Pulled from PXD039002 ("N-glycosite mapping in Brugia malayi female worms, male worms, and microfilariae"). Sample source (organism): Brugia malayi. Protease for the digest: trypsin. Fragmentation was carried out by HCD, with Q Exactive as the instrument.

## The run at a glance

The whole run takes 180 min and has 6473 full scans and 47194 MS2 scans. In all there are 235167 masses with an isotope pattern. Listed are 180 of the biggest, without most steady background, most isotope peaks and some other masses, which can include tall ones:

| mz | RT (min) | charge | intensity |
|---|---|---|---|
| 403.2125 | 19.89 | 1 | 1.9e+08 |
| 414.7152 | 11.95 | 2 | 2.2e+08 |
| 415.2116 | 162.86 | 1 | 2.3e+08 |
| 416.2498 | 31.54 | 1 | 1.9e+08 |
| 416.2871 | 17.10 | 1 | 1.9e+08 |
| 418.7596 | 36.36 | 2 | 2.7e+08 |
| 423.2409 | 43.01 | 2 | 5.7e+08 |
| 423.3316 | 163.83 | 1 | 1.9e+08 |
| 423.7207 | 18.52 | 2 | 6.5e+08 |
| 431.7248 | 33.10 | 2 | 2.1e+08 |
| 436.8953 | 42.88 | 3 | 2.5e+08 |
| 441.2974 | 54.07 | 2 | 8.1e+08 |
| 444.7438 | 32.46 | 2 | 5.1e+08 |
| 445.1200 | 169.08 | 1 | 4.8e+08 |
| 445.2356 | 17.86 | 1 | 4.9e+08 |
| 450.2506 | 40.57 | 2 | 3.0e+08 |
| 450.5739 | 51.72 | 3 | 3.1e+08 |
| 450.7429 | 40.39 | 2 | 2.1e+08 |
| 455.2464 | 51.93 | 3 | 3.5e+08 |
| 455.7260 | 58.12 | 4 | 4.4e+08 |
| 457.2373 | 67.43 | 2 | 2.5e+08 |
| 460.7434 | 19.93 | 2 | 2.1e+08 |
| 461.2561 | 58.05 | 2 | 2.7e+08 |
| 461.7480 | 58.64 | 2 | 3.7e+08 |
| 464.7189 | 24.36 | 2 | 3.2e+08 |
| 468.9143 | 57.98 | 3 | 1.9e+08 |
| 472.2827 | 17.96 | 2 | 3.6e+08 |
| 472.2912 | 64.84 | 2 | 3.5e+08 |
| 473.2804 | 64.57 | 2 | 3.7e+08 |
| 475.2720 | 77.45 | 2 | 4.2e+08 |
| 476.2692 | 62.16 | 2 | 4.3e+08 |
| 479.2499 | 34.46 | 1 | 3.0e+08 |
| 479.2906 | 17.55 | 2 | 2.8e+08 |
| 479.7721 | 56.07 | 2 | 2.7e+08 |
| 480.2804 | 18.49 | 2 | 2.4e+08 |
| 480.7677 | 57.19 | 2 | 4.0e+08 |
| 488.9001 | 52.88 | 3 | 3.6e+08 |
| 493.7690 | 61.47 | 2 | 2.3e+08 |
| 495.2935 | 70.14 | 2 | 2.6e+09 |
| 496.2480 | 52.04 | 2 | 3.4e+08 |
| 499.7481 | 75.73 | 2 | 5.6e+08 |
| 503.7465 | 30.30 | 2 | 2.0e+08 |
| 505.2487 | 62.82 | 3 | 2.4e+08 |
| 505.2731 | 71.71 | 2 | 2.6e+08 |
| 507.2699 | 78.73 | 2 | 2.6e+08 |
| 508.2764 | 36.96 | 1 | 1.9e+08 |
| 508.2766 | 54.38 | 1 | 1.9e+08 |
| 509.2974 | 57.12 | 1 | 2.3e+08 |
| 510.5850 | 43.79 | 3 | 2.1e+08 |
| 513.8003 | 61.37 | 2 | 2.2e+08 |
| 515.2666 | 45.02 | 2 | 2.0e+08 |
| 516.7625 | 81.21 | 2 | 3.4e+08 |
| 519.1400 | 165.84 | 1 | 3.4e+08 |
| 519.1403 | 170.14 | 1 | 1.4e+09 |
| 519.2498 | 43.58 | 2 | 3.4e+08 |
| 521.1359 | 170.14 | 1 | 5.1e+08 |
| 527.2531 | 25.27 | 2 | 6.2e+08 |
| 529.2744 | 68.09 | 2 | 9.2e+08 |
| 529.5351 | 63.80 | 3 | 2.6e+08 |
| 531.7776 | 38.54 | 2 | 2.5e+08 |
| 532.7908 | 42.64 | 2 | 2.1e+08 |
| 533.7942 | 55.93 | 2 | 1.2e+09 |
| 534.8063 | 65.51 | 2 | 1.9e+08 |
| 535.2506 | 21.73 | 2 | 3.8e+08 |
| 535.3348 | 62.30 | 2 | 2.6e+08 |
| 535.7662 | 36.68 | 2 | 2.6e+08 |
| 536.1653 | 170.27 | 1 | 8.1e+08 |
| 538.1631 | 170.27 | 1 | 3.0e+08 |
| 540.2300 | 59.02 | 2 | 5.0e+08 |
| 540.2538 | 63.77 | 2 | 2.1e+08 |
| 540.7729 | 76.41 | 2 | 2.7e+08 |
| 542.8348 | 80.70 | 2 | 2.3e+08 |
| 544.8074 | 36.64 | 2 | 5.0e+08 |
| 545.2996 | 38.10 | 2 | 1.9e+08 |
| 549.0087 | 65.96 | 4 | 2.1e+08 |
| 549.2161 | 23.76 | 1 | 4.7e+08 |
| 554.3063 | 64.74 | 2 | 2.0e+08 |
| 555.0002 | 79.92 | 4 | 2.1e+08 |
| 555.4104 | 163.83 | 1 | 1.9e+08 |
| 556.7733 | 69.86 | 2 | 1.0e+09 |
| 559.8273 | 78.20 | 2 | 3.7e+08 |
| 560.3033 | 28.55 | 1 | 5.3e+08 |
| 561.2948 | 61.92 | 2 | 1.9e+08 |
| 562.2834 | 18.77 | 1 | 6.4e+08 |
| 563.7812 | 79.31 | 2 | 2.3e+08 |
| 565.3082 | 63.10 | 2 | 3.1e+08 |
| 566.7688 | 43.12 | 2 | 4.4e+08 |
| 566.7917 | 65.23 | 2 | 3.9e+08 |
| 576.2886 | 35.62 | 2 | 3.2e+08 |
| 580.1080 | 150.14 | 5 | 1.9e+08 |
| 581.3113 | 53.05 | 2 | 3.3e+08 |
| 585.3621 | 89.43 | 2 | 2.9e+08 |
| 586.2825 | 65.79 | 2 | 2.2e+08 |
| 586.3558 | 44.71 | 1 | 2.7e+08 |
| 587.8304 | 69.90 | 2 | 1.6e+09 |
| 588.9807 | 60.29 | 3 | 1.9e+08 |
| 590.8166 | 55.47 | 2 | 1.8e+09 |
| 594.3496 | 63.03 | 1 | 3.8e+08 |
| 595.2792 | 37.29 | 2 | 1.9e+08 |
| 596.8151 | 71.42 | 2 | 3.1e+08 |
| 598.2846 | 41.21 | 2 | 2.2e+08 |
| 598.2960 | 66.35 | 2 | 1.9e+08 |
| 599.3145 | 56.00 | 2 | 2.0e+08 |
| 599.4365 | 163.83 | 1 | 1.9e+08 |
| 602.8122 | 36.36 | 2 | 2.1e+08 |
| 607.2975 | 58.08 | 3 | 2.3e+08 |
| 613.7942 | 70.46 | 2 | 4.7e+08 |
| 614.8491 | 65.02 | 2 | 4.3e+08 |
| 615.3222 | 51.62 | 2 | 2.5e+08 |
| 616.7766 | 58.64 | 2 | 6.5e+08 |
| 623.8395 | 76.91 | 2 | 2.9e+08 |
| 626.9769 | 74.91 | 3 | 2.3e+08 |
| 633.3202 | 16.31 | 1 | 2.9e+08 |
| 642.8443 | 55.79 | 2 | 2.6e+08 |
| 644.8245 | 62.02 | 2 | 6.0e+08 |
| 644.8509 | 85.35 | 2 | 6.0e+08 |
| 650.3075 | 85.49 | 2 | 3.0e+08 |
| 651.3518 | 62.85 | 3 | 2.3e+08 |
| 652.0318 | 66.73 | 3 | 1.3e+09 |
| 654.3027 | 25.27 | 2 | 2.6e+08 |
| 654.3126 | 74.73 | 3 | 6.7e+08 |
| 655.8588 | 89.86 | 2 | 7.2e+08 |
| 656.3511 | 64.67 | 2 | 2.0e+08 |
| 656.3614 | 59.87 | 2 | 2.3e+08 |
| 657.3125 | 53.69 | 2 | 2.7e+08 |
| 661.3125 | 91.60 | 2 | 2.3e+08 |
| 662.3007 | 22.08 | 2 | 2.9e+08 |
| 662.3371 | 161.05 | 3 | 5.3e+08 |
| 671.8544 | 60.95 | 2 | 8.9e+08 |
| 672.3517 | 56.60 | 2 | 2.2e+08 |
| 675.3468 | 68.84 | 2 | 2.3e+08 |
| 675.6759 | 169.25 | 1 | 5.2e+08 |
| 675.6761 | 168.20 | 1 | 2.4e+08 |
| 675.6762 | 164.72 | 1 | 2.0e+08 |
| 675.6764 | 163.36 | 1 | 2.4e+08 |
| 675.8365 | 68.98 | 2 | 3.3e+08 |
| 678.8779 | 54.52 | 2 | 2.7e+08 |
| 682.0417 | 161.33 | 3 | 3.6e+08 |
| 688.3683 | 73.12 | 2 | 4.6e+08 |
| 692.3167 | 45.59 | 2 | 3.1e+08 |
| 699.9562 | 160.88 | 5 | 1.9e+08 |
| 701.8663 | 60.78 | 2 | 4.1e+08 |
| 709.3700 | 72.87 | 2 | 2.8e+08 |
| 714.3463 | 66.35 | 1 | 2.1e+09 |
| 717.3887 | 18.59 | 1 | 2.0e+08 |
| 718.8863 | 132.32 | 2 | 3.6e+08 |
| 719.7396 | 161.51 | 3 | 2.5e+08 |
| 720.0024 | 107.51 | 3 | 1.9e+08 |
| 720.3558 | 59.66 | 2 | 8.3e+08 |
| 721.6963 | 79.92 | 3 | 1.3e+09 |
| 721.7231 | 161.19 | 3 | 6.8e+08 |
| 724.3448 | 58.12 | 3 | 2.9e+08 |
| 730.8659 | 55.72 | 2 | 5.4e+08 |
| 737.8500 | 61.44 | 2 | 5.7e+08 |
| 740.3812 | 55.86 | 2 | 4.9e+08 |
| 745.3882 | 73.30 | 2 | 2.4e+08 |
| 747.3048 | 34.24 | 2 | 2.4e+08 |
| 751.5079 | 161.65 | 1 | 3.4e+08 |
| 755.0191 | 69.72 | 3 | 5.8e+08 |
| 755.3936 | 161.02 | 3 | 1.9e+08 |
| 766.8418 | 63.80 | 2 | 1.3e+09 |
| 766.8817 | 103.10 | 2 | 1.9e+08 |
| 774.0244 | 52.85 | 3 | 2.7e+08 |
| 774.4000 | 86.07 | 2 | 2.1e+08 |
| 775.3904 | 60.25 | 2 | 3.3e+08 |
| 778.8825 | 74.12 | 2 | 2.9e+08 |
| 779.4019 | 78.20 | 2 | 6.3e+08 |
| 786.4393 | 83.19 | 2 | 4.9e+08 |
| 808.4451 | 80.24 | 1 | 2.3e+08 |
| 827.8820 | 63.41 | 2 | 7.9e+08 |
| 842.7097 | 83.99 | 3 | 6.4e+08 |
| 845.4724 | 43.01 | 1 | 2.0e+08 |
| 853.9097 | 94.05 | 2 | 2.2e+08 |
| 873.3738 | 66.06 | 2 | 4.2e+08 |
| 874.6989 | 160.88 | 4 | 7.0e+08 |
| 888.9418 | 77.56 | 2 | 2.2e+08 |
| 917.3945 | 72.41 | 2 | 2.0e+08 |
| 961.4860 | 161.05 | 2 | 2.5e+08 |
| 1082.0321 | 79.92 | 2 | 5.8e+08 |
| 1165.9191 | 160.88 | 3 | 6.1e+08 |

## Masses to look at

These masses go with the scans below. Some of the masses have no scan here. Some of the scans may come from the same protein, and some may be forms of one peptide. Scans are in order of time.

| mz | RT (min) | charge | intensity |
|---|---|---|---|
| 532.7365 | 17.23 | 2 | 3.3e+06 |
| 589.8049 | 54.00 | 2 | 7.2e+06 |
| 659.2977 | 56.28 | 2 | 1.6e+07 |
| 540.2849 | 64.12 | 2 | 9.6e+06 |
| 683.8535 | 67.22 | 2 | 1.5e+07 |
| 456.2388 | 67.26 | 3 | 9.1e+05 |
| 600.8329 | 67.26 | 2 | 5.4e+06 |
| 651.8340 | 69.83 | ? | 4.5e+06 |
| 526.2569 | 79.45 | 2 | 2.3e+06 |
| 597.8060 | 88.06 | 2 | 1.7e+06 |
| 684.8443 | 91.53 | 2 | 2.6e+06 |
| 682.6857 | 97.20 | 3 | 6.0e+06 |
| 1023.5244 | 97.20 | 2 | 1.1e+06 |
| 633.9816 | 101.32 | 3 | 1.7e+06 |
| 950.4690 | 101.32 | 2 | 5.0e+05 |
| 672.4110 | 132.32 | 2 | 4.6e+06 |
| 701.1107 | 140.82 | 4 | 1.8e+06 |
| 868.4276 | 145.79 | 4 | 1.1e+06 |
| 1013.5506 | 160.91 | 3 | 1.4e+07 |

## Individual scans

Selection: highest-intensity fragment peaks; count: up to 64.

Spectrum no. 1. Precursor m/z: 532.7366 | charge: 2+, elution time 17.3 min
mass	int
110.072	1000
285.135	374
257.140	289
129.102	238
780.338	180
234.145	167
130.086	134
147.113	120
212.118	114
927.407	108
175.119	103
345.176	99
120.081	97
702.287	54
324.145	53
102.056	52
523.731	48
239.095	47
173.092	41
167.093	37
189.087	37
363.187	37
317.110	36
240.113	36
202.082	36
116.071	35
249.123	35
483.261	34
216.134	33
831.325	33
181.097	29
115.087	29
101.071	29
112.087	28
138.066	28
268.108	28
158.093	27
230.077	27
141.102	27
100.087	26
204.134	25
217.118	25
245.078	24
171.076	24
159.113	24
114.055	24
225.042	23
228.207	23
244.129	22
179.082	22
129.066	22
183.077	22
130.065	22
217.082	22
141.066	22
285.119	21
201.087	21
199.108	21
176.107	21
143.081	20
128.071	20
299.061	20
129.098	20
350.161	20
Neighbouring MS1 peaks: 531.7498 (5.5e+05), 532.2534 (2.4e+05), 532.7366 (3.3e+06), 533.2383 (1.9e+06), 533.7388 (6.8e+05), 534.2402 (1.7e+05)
Ion assignments: {"147.113": "y1 +K", "234.145": "y2 +S", "363.187": "y3 +E", "780.338": "y7", "927.407": "y8 +F", "285.135": "b2 +HF", "702.287": "b6", "831.325": "b7 +E", "129.102": "y1-H2O", "130.086": "y1-NH3", "216.134": "y2-H2O", "217.118": "y2-NH3", "345.176": "y3-H2O", "257.140": "a2", "523.731": "precursor-H2O++", "171.076": "internal TS-H2O", "189.087": "internal TS", "202.082": "internal SN", "217.082": "internal ES", "230.077": "internal ND", "245.078": "internal DE", "249.123": "internal FT", "317.110": "internal SND", "102.056": "imm E", "110.072": "imm H", "120.081": "imm F"}
Likeliest peptide: HFTSNDESK (99%)

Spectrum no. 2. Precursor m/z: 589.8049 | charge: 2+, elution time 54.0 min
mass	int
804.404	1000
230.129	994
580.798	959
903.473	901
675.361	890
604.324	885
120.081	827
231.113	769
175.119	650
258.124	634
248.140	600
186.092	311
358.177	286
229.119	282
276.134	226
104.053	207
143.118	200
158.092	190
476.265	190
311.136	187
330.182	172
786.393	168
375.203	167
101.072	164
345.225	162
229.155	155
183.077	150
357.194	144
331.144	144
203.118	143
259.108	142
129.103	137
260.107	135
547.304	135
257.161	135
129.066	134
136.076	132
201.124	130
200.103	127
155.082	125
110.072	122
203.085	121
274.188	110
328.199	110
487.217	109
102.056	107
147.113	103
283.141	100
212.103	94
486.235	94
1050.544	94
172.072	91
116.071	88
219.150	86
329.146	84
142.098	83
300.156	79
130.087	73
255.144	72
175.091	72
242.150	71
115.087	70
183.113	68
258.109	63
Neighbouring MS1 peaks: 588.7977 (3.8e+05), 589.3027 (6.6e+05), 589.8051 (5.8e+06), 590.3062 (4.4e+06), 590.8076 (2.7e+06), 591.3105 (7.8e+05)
Ion assignments: {"175.119": "y1 +R", "274.188": "y2 +V", "345.225": "y3 +A", "476.265": "y4 +M", "547.304": "y5 +A", "604.324": "y6 +G", "675.361": "y7 +A", "804.404": "y8 +E", "903.473": "y9 +V", "1050.544": "y10 +F", "276.134": "b2 +QF", "375.203": "b3 +V", "158.092": "y1-NH3", "257.161": "y2-NH3", "328.199": "y3-NH3", "786.393": "y8-H2O", "258.124": "b2-H2O", "259.108": "b2-NH3", "357.194": "b3-H2O", "358.177": "b3-NH3", "486.235": "b4-H2O", "487.217": "b4-NH3", "101.072": "a1", "248.140": "a2", "580.798": "precursor-H2O++", "129.066": "internal AG", "175.091": "internal AM-CO", "200.103": "internal AGA", "201.124": "internal VE-CO", "203.085": "internal AM", "229.119": "internal VE", "258.109": "internal EAG", "260.107": "internal GAM", "300.156": "internal VEA", "329.146": "internal EAGA", "331.144": "internal AGAM", "102.056": "imm E", "104.053": "imm M", "120.081": "imm F"}
Likeliest peptide: QFVEAGAMAVR (99%)

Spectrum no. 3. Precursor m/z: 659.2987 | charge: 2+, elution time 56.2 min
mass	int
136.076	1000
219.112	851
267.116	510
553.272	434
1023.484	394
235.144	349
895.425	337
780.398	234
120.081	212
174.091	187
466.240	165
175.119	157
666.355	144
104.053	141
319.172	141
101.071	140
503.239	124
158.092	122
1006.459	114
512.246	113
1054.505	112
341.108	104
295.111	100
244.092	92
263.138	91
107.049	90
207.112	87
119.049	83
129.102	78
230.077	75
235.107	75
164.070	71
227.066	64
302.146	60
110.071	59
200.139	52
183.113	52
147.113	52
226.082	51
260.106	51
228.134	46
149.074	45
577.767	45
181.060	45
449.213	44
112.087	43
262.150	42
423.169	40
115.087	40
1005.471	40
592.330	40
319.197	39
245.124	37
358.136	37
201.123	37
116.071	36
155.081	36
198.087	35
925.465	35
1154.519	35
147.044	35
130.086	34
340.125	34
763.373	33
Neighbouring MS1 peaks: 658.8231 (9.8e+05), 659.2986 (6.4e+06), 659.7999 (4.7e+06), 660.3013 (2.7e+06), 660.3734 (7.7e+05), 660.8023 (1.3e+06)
Ion assignments: {"175.119": "y1 +R", "262.150": "y2 +S", "319.172": "y3 +G", "466.240": "y4 +F", "553.272": "y5 +S", "666.355": "y6 +L", "780.398": "y7 +N", "895.425": "y8 +D", "1023.484": "y9 +Q", "512.246": "y9++", "1154.519": "y10 +M", "577.767": "y10++", "295.111": "b2 +YM", "423.169": "b3 +Q", "158.092": "y1-NH3", "245.124": "y2-NH3", "302.146": "y3-NH3", "449.213": "y4-NH3", "763.373": "y7-NH3", "1005.471": "y9-H2O", "1006.459": "y9-NH3", "503.239": "y9-H2O++", "267.116": "a2", "183.113": "internal LS-H2O", "200.139": "internal NL-CO", "201.123": "internal LS", "207.112": "internal SF-CO", "228.134": "internal NL", "230.077": "internal DN", "235.107": "internal SF", "244.092": "internal QD", "260.106": "internal MQ", "358.136": "internal QDN", "101.071": "imm Q", "104.053": "imm M", "112.087": "imm R-NH3", "120.081": "imm F", "136.076": "imm Y"}
Likeliest peptide: YMQDNLSFGSR (99%)

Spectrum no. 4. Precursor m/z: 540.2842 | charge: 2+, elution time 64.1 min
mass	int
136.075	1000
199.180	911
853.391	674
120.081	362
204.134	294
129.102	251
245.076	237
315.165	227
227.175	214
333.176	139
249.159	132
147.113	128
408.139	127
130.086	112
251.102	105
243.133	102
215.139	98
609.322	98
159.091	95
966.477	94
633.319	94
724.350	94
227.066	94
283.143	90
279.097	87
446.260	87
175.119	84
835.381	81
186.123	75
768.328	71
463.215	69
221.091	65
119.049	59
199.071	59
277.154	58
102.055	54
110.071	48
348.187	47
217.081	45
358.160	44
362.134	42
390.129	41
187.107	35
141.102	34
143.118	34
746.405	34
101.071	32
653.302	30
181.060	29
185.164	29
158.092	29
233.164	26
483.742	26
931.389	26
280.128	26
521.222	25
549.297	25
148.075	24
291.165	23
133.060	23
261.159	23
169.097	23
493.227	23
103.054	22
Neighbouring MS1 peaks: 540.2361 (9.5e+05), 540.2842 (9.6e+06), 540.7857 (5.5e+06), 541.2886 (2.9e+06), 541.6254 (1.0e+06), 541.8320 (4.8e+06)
Ion assignments: {"147.113": "y1 +K", "204.134": "y2 +G", "333.176": "y3 +E", "446.260": "y4 +L", "609.322": "y5 +Y", "724.350": "y6 +D", "853.391": "y7 +E", "966.477": "y8 +I", "483.742": "y8++", "227.175": "b2 +LI", "129.102": "y1-H2O", "130.086": "y1-NH3", "186.123": "y2-H2O", "187.107": "y2-NH3", "315.165": "y3-H2O", "835.381": "y7-H2O", "199.180": "a2", "215.139": "internal IE-CO", "217.081": "internal ED-CO", "227.066": "internal ED-H2O", "243.133": "internal IE", "245.076": "internal ED", "249.159": "internal YL-CO", "251.102": "internal DY-CO", "277.154": "internal YL", "279.097": "internal DY", "358.160": "internal IED", "390.129": "internal EDY-H2O", "408.139": "internal EDY", "463.215": "internal YLEG", "521.222": "internal IEDY", "102.055": "imm E", "136.075": "imm Y"}
Likeliest peptide: LIEDYLEGK (99%)

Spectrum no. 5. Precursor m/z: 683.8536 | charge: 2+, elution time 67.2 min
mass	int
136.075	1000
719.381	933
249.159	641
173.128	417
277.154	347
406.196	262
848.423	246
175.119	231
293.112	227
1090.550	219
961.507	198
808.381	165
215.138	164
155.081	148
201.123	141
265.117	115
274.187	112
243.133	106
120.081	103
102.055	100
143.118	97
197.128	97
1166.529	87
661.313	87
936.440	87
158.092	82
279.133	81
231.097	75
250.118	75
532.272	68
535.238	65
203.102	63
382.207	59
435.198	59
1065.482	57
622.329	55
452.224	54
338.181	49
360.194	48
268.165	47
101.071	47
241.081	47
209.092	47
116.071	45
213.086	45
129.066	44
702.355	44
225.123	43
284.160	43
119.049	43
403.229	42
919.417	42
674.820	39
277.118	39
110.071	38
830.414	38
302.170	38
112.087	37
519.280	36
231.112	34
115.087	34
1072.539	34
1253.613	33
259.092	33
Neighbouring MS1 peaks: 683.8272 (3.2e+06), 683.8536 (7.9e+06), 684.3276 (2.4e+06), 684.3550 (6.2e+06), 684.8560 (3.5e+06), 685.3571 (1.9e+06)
Ion assignments: {"175.119": "y1 +R", "338.181": "y2 +Y", "452.224": "y3 +N", "622.329": "y5 +GI", "719.381": "y6 +P", "360.194": "y6++", "848.423": "y7 +E", "961.507": "y8 +I", "1090.550": "y9 +E", "1253.613": "y10 +Y", "277.154": "b2 +IY", "406.196": "b3 +E", "519.280": "b4 +I", "158.092": "y1-NH3", "435.198": "y3-NH3", "702.355": "y6-NH3", "830.414": "y7-H2O", "1072.539": "y9-H2O", "249.159": "a2", "155.081": "internal PG", "215.138": "internal EI-CO", "225.123": "internal EI-H2O", "243.133": "internal EI", "265.117": "internal YE-CO", "268.165": "internal PGI", "293.112": "internal YE", "382.207": "internal PGIN", "535.238": "internal YEIE", "102.055": "imm E", "112.087": "imm R-NH3", "136.075": "imm Y"}
Likeliest peptide: IYEIEPGINYR (99%)
Looks chimeric with: SLTEQFEEEVR (2+), giving b2 201.123, y2 274.187, b3 302.170, y3 403.229, y4 532.272, y5 661.313, y6 808.381, y7 936.440, y8 1065.482, y9 1166.529

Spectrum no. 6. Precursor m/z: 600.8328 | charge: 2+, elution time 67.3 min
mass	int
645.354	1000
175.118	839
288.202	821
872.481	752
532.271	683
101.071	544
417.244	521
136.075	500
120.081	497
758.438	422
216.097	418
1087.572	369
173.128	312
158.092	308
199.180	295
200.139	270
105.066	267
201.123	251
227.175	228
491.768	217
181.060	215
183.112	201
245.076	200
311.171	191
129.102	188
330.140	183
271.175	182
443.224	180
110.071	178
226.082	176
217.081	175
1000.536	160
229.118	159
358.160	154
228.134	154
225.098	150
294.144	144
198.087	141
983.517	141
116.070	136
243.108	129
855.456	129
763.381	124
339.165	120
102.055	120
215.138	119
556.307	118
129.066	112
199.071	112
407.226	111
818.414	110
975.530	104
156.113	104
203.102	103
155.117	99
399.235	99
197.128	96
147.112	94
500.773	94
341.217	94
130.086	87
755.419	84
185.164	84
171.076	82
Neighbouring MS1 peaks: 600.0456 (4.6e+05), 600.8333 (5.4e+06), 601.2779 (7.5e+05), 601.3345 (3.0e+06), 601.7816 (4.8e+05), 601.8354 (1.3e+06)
Ion assignments: {"175.118": "y1 +R", "288.202": "y2 +I", "417.244": "y3 +E", "532.271": "y4 +D", "645.354": "y5 +I", "758.438": "y6 +L", "872.481": "y7 +N", "1000.536": "y8 +Q", "500.773": "y8++", "1087.572": "y9 +S", "201.123": "b2 +IS", "443.224": "b4 +QN", "556.307": "b5 +L", "158.092": "y1-NH3", "271.175": "y2-NH3", "399.235": "y3-H2O", "855.456": "y7-NH3", "983.517": "y8-NH3", "491.768": "y8-H2O++", "183.112": "b2-H2O", "311.171": "b3-H2O", "173.128": "a2", "198.087": "internal SQ-H2O", "199.180": "internal LI-CO", "200.139": "internal NL-CO", "216.097": "internal SQ", "217.081": "internal DE-CO", "227.175": "internal LI", "228.134": "internal NL", "229.118": "internal ID", "243.108": "internal QN", "245.076": "internal DE", "330.140": "internal SQN", "341.217": "internal NLI", "358.160": "internal IDE", "101.071": "imm Q", "102.055": "imm E"}
Likeliest peptide: ISQNLIDEIR (99%)

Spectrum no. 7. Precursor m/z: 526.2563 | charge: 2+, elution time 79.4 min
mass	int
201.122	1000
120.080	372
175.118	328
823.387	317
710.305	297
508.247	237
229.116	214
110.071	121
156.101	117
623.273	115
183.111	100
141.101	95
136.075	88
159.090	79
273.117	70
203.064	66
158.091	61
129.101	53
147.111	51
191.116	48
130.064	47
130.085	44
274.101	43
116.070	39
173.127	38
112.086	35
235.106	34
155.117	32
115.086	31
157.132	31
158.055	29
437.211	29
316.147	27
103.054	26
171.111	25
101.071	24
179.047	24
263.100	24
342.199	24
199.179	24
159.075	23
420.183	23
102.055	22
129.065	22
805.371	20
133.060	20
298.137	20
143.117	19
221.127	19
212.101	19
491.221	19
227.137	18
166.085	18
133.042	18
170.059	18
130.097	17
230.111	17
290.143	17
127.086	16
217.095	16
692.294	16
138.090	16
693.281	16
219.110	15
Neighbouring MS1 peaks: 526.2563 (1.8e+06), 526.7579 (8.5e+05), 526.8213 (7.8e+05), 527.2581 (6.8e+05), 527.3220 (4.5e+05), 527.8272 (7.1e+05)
Ion assignments: {"175.118": "y1 +R", "290.143": "y2 +D", "437.211": "y3 +F", "508.247": "y4 +A", "623.273": "y5 +D", "710.305": "y6 +S", "823.387": "y7 +L", "229.116": "b2 +DI", "342.199": "b3 +L", "158.091": "y1-NH3", "273.117": "y2-NH3", "420.183": "y3-NH3", "491.221": "y4-NH3", "692.294": "y6-H2O", "693.281": "y6-NH3", "805.371": "y7-H2O", "201.122": "a2", "191.116": "internal AF-CO", "203.064": "internal SD", "219.110": "internal AF", "235.106": "internal FD-CO", "263.100": "internal FD", "274.101": "internal SDA", "298.137": "internal LSD-H2O", "316.147": "internal LSD", "112.086": "imm R-NH3", "120.080": "imm F"}
Likeliest peptide: DILSDAFDR (99%)

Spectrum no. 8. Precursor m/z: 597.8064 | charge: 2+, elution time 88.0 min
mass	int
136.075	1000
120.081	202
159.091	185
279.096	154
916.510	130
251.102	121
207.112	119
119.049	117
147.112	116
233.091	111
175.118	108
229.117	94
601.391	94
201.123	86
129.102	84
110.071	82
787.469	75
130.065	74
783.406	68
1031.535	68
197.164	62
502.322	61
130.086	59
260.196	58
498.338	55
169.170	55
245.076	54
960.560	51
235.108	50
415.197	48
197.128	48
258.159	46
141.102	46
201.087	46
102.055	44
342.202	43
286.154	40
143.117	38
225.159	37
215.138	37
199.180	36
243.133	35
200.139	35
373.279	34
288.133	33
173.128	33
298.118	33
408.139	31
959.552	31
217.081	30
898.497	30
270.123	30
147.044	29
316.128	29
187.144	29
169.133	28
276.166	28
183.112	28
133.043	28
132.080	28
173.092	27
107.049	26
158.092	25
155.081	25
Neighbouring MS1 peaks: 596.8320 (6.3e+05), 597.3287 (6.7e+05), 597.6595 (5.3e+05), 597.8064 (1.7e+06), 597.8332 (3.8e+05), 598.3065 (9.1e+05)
Ion assignments: {"147.112": "y1 +K", "260.196": "y2 +I", "373.279": "y3 +L", "502.322": "y4 +E", "601.391": "y5 +V", "787.469": "y6 +W", "916.510": "y7 +E", "1031.535": "y8 +D", "279.096": "b2 +YD", "408.139": "b3 +E", "129.102": "y1-H2O", "130.086": "y1-NH3", "898.497": "y7-H2O", "251.102": "a2", "201.123": "internal VE-CO", "215.138": "internal EL-CO", "217.081": "internal DE-CO", "229.117": "internal VE", "243.133": "internal EL", "245.076": "internal DE", "258.159": "internal WV-CO", "286.154": "internal WV", "288.133": "internal EW-CO", "298.118": "internal EW-H2O", "316.128": "internal EW", "342.202": "internal VEL", "415.197": "internal EWV", "102.055": "imm E", "136.075": "imm Y", "159.091": "imm W"}
Likeliest peptide: YDEWVELIK (99%)

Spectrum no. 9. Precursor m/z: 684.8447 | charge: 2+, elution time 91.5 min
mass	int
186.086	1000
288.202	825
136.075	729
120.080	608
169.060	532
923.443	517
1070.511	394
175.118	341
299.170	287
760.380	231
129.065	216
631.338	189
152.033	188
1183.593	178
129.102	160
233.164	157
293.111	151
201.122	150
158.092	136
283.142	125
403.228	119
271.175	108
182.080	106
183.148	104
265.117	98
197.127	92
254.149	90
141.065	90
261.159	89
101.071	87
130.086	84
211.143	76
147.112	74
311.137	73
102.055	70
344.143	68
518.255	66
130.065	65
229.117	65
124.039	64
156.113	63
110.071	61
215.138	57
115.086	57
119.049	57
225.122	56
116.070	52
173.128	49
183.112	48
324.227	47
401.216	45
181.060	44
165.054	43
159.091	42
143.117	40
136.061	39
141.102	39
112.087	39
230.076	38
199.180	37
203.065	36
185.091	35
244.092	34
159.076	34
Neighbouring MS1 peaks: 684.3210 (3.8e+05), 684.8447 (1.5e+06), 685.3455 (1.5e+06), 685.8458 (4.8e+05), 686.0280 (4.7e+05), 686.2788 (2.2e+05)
Ion assignments: {"175.118": "y1 +R", "288.202": "y2 +L", "403.228": "y3 +D", "518.255": "y4 +D", "631.338": "y5 +L", "760.380": "y6 +E", "923.443": "y7 +Y", "1070.511": "y8 +F", "1183.593": "y9 +L", "186.086": "b2 +GQ", "299.170": "b3 +L", "169.060": "b2-NH3", "158.092": "a2", "271.175": "a3", "201.122": "internal LD-CO", "229.117": "internal LD", "233.164": "internal LF-CO", "261.159": "internal LF", "265.117": "internal YE-CO", "283.142": "internal FY-CO", "293.111": "internal YE", "311.137": "internal FY", "344.143": "internal LDD", "101.071": "imm Q", "102.055": "imm E", "112.087": "imm R-NH3", "120.080": "imm F", "136.075": "imm Y"}
Likeliest peptide: GQLFYELDDLR (99%)

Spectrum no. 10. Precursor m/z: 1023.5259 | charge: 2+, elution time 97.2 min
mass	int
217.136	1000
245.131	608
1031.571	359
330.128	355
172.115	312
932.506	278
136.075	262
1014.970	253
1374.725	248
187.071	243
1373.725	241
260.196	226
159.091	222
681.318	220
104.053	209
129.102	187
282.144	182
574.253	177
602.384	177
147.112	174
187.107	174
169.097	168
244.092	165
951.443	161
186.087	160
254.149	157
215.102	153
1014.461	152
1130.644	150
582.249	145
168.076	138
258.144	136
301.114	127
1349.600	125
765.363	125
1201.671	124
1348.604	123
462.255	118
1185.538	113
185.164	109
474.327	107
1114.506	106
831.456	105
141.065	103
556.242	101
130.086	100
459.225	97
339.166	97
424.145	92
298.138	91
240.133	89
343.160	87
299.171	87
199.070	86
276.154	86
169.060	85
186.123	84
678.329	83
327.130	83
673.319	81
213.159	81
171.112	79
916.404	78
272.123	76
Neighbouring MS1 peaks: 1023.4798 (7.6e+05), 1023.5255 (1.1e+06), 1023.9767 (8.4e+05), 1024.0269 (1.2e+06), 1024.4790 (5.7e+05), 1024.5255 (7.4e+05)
Ion assignments: {"147.112": "y1 +K", "260.196": "y2 +L", "474.327": "y4 +TI", "602.384": "y6 +GA", "831.456": "y8 +ND", "932.506": "y9 +T", "1031.571": "y10 +V", "1130.644": "y11 +V", "1201.671": "y12 +A", "1373.725": "y14 +GD", "245.131": "b2 +ML", "459.225": "b4 +VD", "574.253": "b5 +D", "673.319": "b6 +V", "916.404": "b9 +GDA", "129.102": "y1-H2O", "130.086": "y1-NH3", "556.242": "b5-H2O", "217.136": "a2", "171.112": "internal AV", "185.164": "internal LV-CO", "187.071": "internal DA", "187.107": "internal VD-CO", "213.159": "internal LV", "215.102": "internal VD", "244.092": "internal GDA", "272.123": "internal DVG", "330.128": "internal VDD", "343.160": "internal VGDA", "104.053": "imm M", "1374.725": "y14 M+1"}
Likeliest peptide: MLVDDVGDAVVTNDGATILK (99%)
Looks chimeric with: QGIGENVYAYWSSESVEK (2+), giving b2 186.087, y2 276.154, b3 299.171, y4 462.255, y6 678.329, y7 765.363, y8 951.443, y9 1114.506, y10 1185.538, y11 1348.604

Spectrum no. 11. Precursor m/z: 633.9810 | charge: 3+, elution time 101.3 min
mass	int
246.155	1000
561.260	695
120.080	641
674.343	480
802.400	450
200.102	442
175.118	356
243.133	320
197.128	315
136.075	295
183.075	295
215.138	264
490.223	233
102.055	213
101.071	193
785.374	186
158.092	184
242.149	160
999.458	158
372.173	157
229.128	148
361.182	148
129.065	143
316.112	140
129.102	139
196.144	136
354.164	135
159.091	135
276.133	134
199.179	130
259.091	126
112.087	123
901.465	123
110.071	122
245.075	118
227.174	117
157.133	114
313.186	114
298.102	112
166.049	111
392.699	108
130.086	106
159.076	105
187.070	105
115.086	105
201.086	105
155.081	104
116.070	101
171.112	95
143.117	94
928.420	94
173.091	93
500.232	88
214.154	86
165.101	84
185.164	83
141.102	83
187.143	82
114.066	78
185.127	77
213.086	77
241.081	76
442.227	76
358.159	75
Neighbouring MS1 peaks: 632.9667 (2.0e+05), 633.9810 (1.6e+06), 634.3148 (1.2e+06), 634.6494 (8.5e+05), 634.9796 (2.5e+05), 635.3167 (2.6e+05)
Ion assignments: {"175.118": "y1 +R", "246.155": "y2 +A", "361.182": "y3 +D", "490.223": "y4 +E", "561.260": "y5 +A", "674.343": "y6 +I", "802.400": "y7 +Q", "901.465": "y8 +V", "200.102": "b2 +AQ", "313.186": "b3 +I", "442.227": "b4 +E", "928.420": "b8", "999.458": "b9 +A", "158.092": "y1-NH3", "229.128": "y2-NH3", "785.374": "y7-NH3", "392.699": "y7-H2O++", "183.075": "b2-NH3", "143.117": "internal AV-CO", "157.133": "internal IA-CO", "159.076": "internal DA-CO", "171.112": "internal AV", "173.091": "internal AE-CO", "185.127": "internal IA", "187.070": "internal DA", "201.086": "internal AE", "214.154": "internal QI-CO", "215.138": "internal IE-CO", "241.081": "internal EE-H2O", "242.149": "internal QI", "243.133": "internal IE", "245.075": "internal ED", "259.091": "internal EE", "298.102": "internal EDA-H2O", "316.112": "internal EDA", "354.164": "internal IEE-H2O", "358.159": "internal LED", "372.173": "internal IEE", "500.232": "internal QIEE", "101.071": "imm Q", "102.055": "imm E", "112.087": "imm R-NH3"}
Likeliest peptide: AQIEELEDAVQIAEDAR (99%)

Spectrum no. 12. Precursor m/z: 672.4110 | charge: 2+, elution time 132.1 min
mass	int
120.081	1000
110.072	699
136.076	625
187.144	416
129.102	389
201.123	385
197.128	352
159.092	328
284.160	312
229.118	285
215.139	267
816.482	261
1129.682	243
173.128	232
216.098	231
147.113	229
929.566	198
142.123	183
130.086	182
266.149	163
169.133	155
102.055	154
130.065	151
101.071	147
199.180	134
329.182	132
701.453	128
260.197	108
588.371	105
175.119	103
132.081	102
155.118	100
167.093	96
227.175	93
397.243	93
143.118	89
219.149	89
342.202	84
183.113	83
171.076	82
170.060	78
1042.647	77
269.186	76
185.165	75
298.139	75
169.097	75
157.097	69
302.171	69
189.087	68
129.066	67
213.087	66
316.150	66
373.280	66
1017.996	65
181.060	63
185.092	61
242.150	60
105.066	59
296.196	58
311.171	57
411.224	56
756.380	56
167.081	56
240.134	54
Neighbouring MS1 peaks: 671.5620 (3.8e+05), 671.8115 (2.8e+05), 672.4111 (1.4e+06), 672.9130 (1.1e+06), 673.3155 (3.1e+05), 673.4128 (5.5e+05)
Ion assignments: {"147.113": "y1 +K", "260.197": "y2 +L", "373.280": "y3 +L", "588.371": "y5 +SQ", "701.453": "y6 +L", "816.482": "y7 +D", "929.566": "y8 +I", "1042.647": "y9 +L", "1129.682": "y10 +S", "215.139": "b2 +IT", "302.171": "b3 +S", "129.102": "y1-H2O", "130.086": "y1-NH3", "197.128": "b2-H2O", "284.160": "b3-H2O", "397.243": "b4-H2O", "187.144": "a2", "298.139": "internal DLS-H2O", "311.171": "internal LSQ-H2O", "316.150": "internal DLS", "329.182": "internal LSQ", "342.202": "internal LID", "101.071": "imm Q"}
Likeliest peptide: ITSLIDLSQLLK (99%)

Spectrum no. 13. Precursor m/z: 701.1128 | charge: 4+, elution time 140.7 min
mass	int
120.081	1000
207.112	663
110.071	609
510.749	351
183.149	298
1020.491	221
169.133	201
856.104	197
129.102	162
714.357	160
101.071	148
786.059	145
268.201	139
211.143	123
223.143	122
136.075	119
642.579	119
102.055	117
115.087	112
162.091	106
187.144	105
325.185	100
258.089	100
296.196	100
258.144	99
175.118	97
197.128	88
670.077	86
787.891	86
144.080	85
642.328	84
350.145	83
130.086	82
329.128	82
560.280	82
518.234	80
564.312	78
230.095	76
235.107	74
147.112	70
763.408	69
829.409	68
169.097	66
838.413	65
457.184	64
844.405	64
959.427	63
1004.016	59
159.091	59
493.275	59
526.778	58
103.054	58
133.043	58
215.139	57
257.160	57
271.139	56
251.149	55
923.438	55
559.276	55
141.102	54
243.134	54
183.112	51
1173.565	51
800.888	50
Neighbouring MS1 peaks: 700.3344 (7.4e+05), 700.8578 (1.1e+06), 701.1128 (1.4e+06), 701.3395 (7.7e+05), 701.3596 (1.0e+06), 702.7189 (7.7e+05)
Ion assignments: none
Likeliest peptide: none found

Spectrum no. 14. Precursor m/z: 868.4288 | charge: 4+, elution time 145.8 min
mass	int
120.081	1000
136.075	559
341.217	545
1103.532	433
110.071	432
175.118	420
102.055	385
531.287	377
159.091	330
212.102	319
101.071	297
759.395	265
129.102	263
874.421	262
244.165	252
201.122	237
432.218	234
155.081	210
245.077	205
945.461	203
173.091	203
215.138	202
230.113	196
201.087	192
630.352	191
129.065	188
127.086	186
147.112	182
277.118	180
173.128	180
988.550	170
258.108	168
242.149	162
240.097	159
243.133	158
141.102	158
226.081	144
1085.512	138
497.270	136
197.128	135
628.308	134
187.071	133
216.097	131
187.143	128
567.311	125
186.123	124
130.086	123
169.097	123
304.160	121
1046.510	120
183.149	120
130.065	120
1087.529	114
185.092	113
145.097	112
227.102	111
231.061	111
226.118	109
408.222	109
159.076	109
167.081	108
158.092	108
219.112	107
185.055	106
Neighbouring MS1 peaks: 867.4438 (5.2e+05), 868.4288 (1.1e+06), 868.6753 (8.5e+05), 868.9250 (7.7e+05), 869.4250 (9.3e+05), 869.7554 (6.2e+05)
Ion assignments: {"175.118": "y1 +R", "304.160": "y2 +E", "432.218": "y3 +Q", "531.287": "y4 +V", "630.352": "y5 +V", "759.395": "y6 +E", "874.421": "y7 +D", "945.461": "y8 +A", "1046.510": "y9 +T", "1103.532": "y10 +G", "173.091": "b2 +AT", "230.113": "b3 +G", "158.092": "y1-NH3", "1085.512": "y10-H2O", "155.081": "b2-H2O", "212.102": "b3-H2O", "497.270": "b6-H2O", "628.308": "b7-H2O", "145.097": "a2", "240.097": "internal EGA-H2O", "258.108": "internal EGA", "101.071": "imm Q", "102.055": "imm E", "120.081": "imm F"}
Likeliest peptide: ATGATLMSSLATLEGAEAFESSQLGTADEVVQER picked at isotope +1 (90%)

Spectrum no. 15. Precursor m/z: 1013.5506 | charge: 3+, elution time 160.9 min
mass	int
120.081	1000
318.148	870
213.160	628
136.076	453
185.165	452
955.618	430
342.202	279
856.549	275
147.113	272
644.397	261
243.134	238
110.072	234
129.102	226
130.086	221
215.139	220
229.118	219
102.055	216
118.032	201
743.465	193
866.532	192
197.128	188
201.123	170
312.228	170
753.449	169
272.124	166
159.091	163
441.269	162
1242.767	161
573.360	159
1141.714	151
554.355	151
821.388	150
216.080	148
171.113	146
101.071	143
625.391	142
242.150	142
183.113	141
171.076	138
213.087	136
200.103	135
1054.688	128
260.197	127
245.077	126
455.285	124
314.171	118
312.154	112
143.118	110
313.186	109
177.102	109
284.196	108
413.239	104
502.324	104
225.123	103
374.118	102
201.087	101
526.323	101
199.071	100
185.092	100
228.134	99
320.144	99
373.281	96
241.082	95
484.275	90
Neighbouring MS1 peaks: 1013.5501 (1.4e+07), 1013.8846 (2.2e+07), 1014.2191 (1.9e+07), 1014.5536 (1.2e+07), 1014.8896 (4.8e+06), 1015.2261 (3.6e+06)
Ion assignments: {"147.113": "y1 +K", "260.197": "y2 +L", "373.281": "y3 +L", "502.324": "y4 +E", "573.360": "y5 +A", "644.397": "y6 +A", "743.465": "y7 +V", "856.549": "y8 +I", "955.618": "y9 +V", "1054.688": "y10 +V", "1141.714": "y11 +S", "1242.767": "y12 +T", "213.160": "b2 +VL", "312.228": "b3 +V", "441.269": "b4 +E", "554.355": "b5 +L", "625.391": "b6 +A", "753.449": "b7 +Q", "866.532": "b8 +L", "129.102": "y1-H2O", "130.086": "y1-NH3", "185.165": "a2", "242.150": "internal VAA", "272.124": "internal VGD", "284.196": "internal IVA", "313.186": "internal LAQ", "314.171": "internal ELA", "342.202": "internal LVE", "374.118": "internal DEE", "413.239": "internal VELA", "455.285": "internal LVEL", "101.071": "imm Q", "102.055": "imm E"}
Likeliest peptide: VLVELAQLQDEEVGDGTTSVVIVAAELLK (99%)

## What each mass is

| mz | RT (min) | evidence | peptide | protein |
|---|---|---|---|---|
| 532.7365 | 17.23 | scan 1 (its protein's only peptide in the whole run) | HFTSNDESK | bma-dpy-3 (rests on one peptide) |
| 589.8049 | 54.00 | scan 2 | QFVEAGAMAVR | Bma-cct-1 |
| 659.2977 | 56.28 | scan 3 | YMQDNLSFGSR | Bma-cct-1 |
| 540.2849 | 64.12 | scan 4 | LIEDYLEGK | Bm12780 (A0A0K0IVR6) |
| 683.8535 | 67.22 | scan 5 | IYEIEPGINYR | Bma-asm-1 |
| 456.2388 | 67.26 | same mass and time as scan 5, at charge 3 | IYEIEPGINYR | Bma-asm-1 |
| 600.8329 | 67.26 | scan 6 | ISQNLIDEIR | Bm12780 (A0A0K0IVR6) |
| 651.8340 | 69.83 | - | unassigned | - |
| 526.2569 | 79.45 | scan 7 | DILSDAFDR | Bm7074 (A0A0H5S9T2) |
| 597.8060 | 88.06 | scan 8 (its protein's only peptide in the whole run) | YDEWVELIK | Bma-arid-1 (rests on one peptide) |
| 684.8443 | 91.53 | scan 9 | GQLFYELDDLR | Bm7074 (A0A0H5S9T2) |
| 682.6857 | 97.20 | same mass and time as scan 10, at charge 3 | MLVDDVGDAVVTNDGATILK | Bma-cct-1 |
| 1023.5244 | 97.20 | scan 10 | MLVDDVGDAVVTNDGATILK | Bma-cct-1 |
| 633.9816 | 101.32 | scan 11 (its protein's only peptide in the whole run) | AQIEELEDAVQIAEDAR | Bma-nmy-1 (rests on one peptide) |
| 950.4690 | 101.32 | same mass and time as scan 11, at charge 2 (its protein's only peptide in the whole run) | AQIEELEDAVQIAEDAR | Bma-nmy-1 (rests on one peptide) |
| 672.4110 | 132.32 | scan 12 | ITSLIDLSQLLK | Bm12780 (A0A0K0IVR6) |
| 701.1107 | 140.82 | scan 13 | unassigned | - |
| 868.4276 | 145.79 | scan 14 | ATGATLMSSLATLEGAEAFESSQLGTADEVVQER picked at isotope +1 | Bma-cct-1 |
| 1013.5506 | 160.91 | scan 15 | VLVELAQLQDEEVGDGTTSVVIVAAELLK | Bma-cct-1 |

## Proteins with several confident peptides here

- Scans 2, 3, 10, 14 and 15: 5 peptides of T-complex protein 1 subunit alpha (Bma-cct-1, A0A0K0JJG4). These scans cover residues 48-67, 78-106, 135-145, 303-313 and 326-359 of its 552 residues.
- Scans 4, 6 and 12: 3 peptides of Bm12780 (Bm12780, A0A0K0IVR6). These scans cover residues 29-49 and 430-439 of its 522 residues.
- Scans 7 and 9: 2 peptides of Bm7074 (Bm7074, A0A0H5S9T2). These scans cover residues 228-238 and 457-465 of its 809 residues.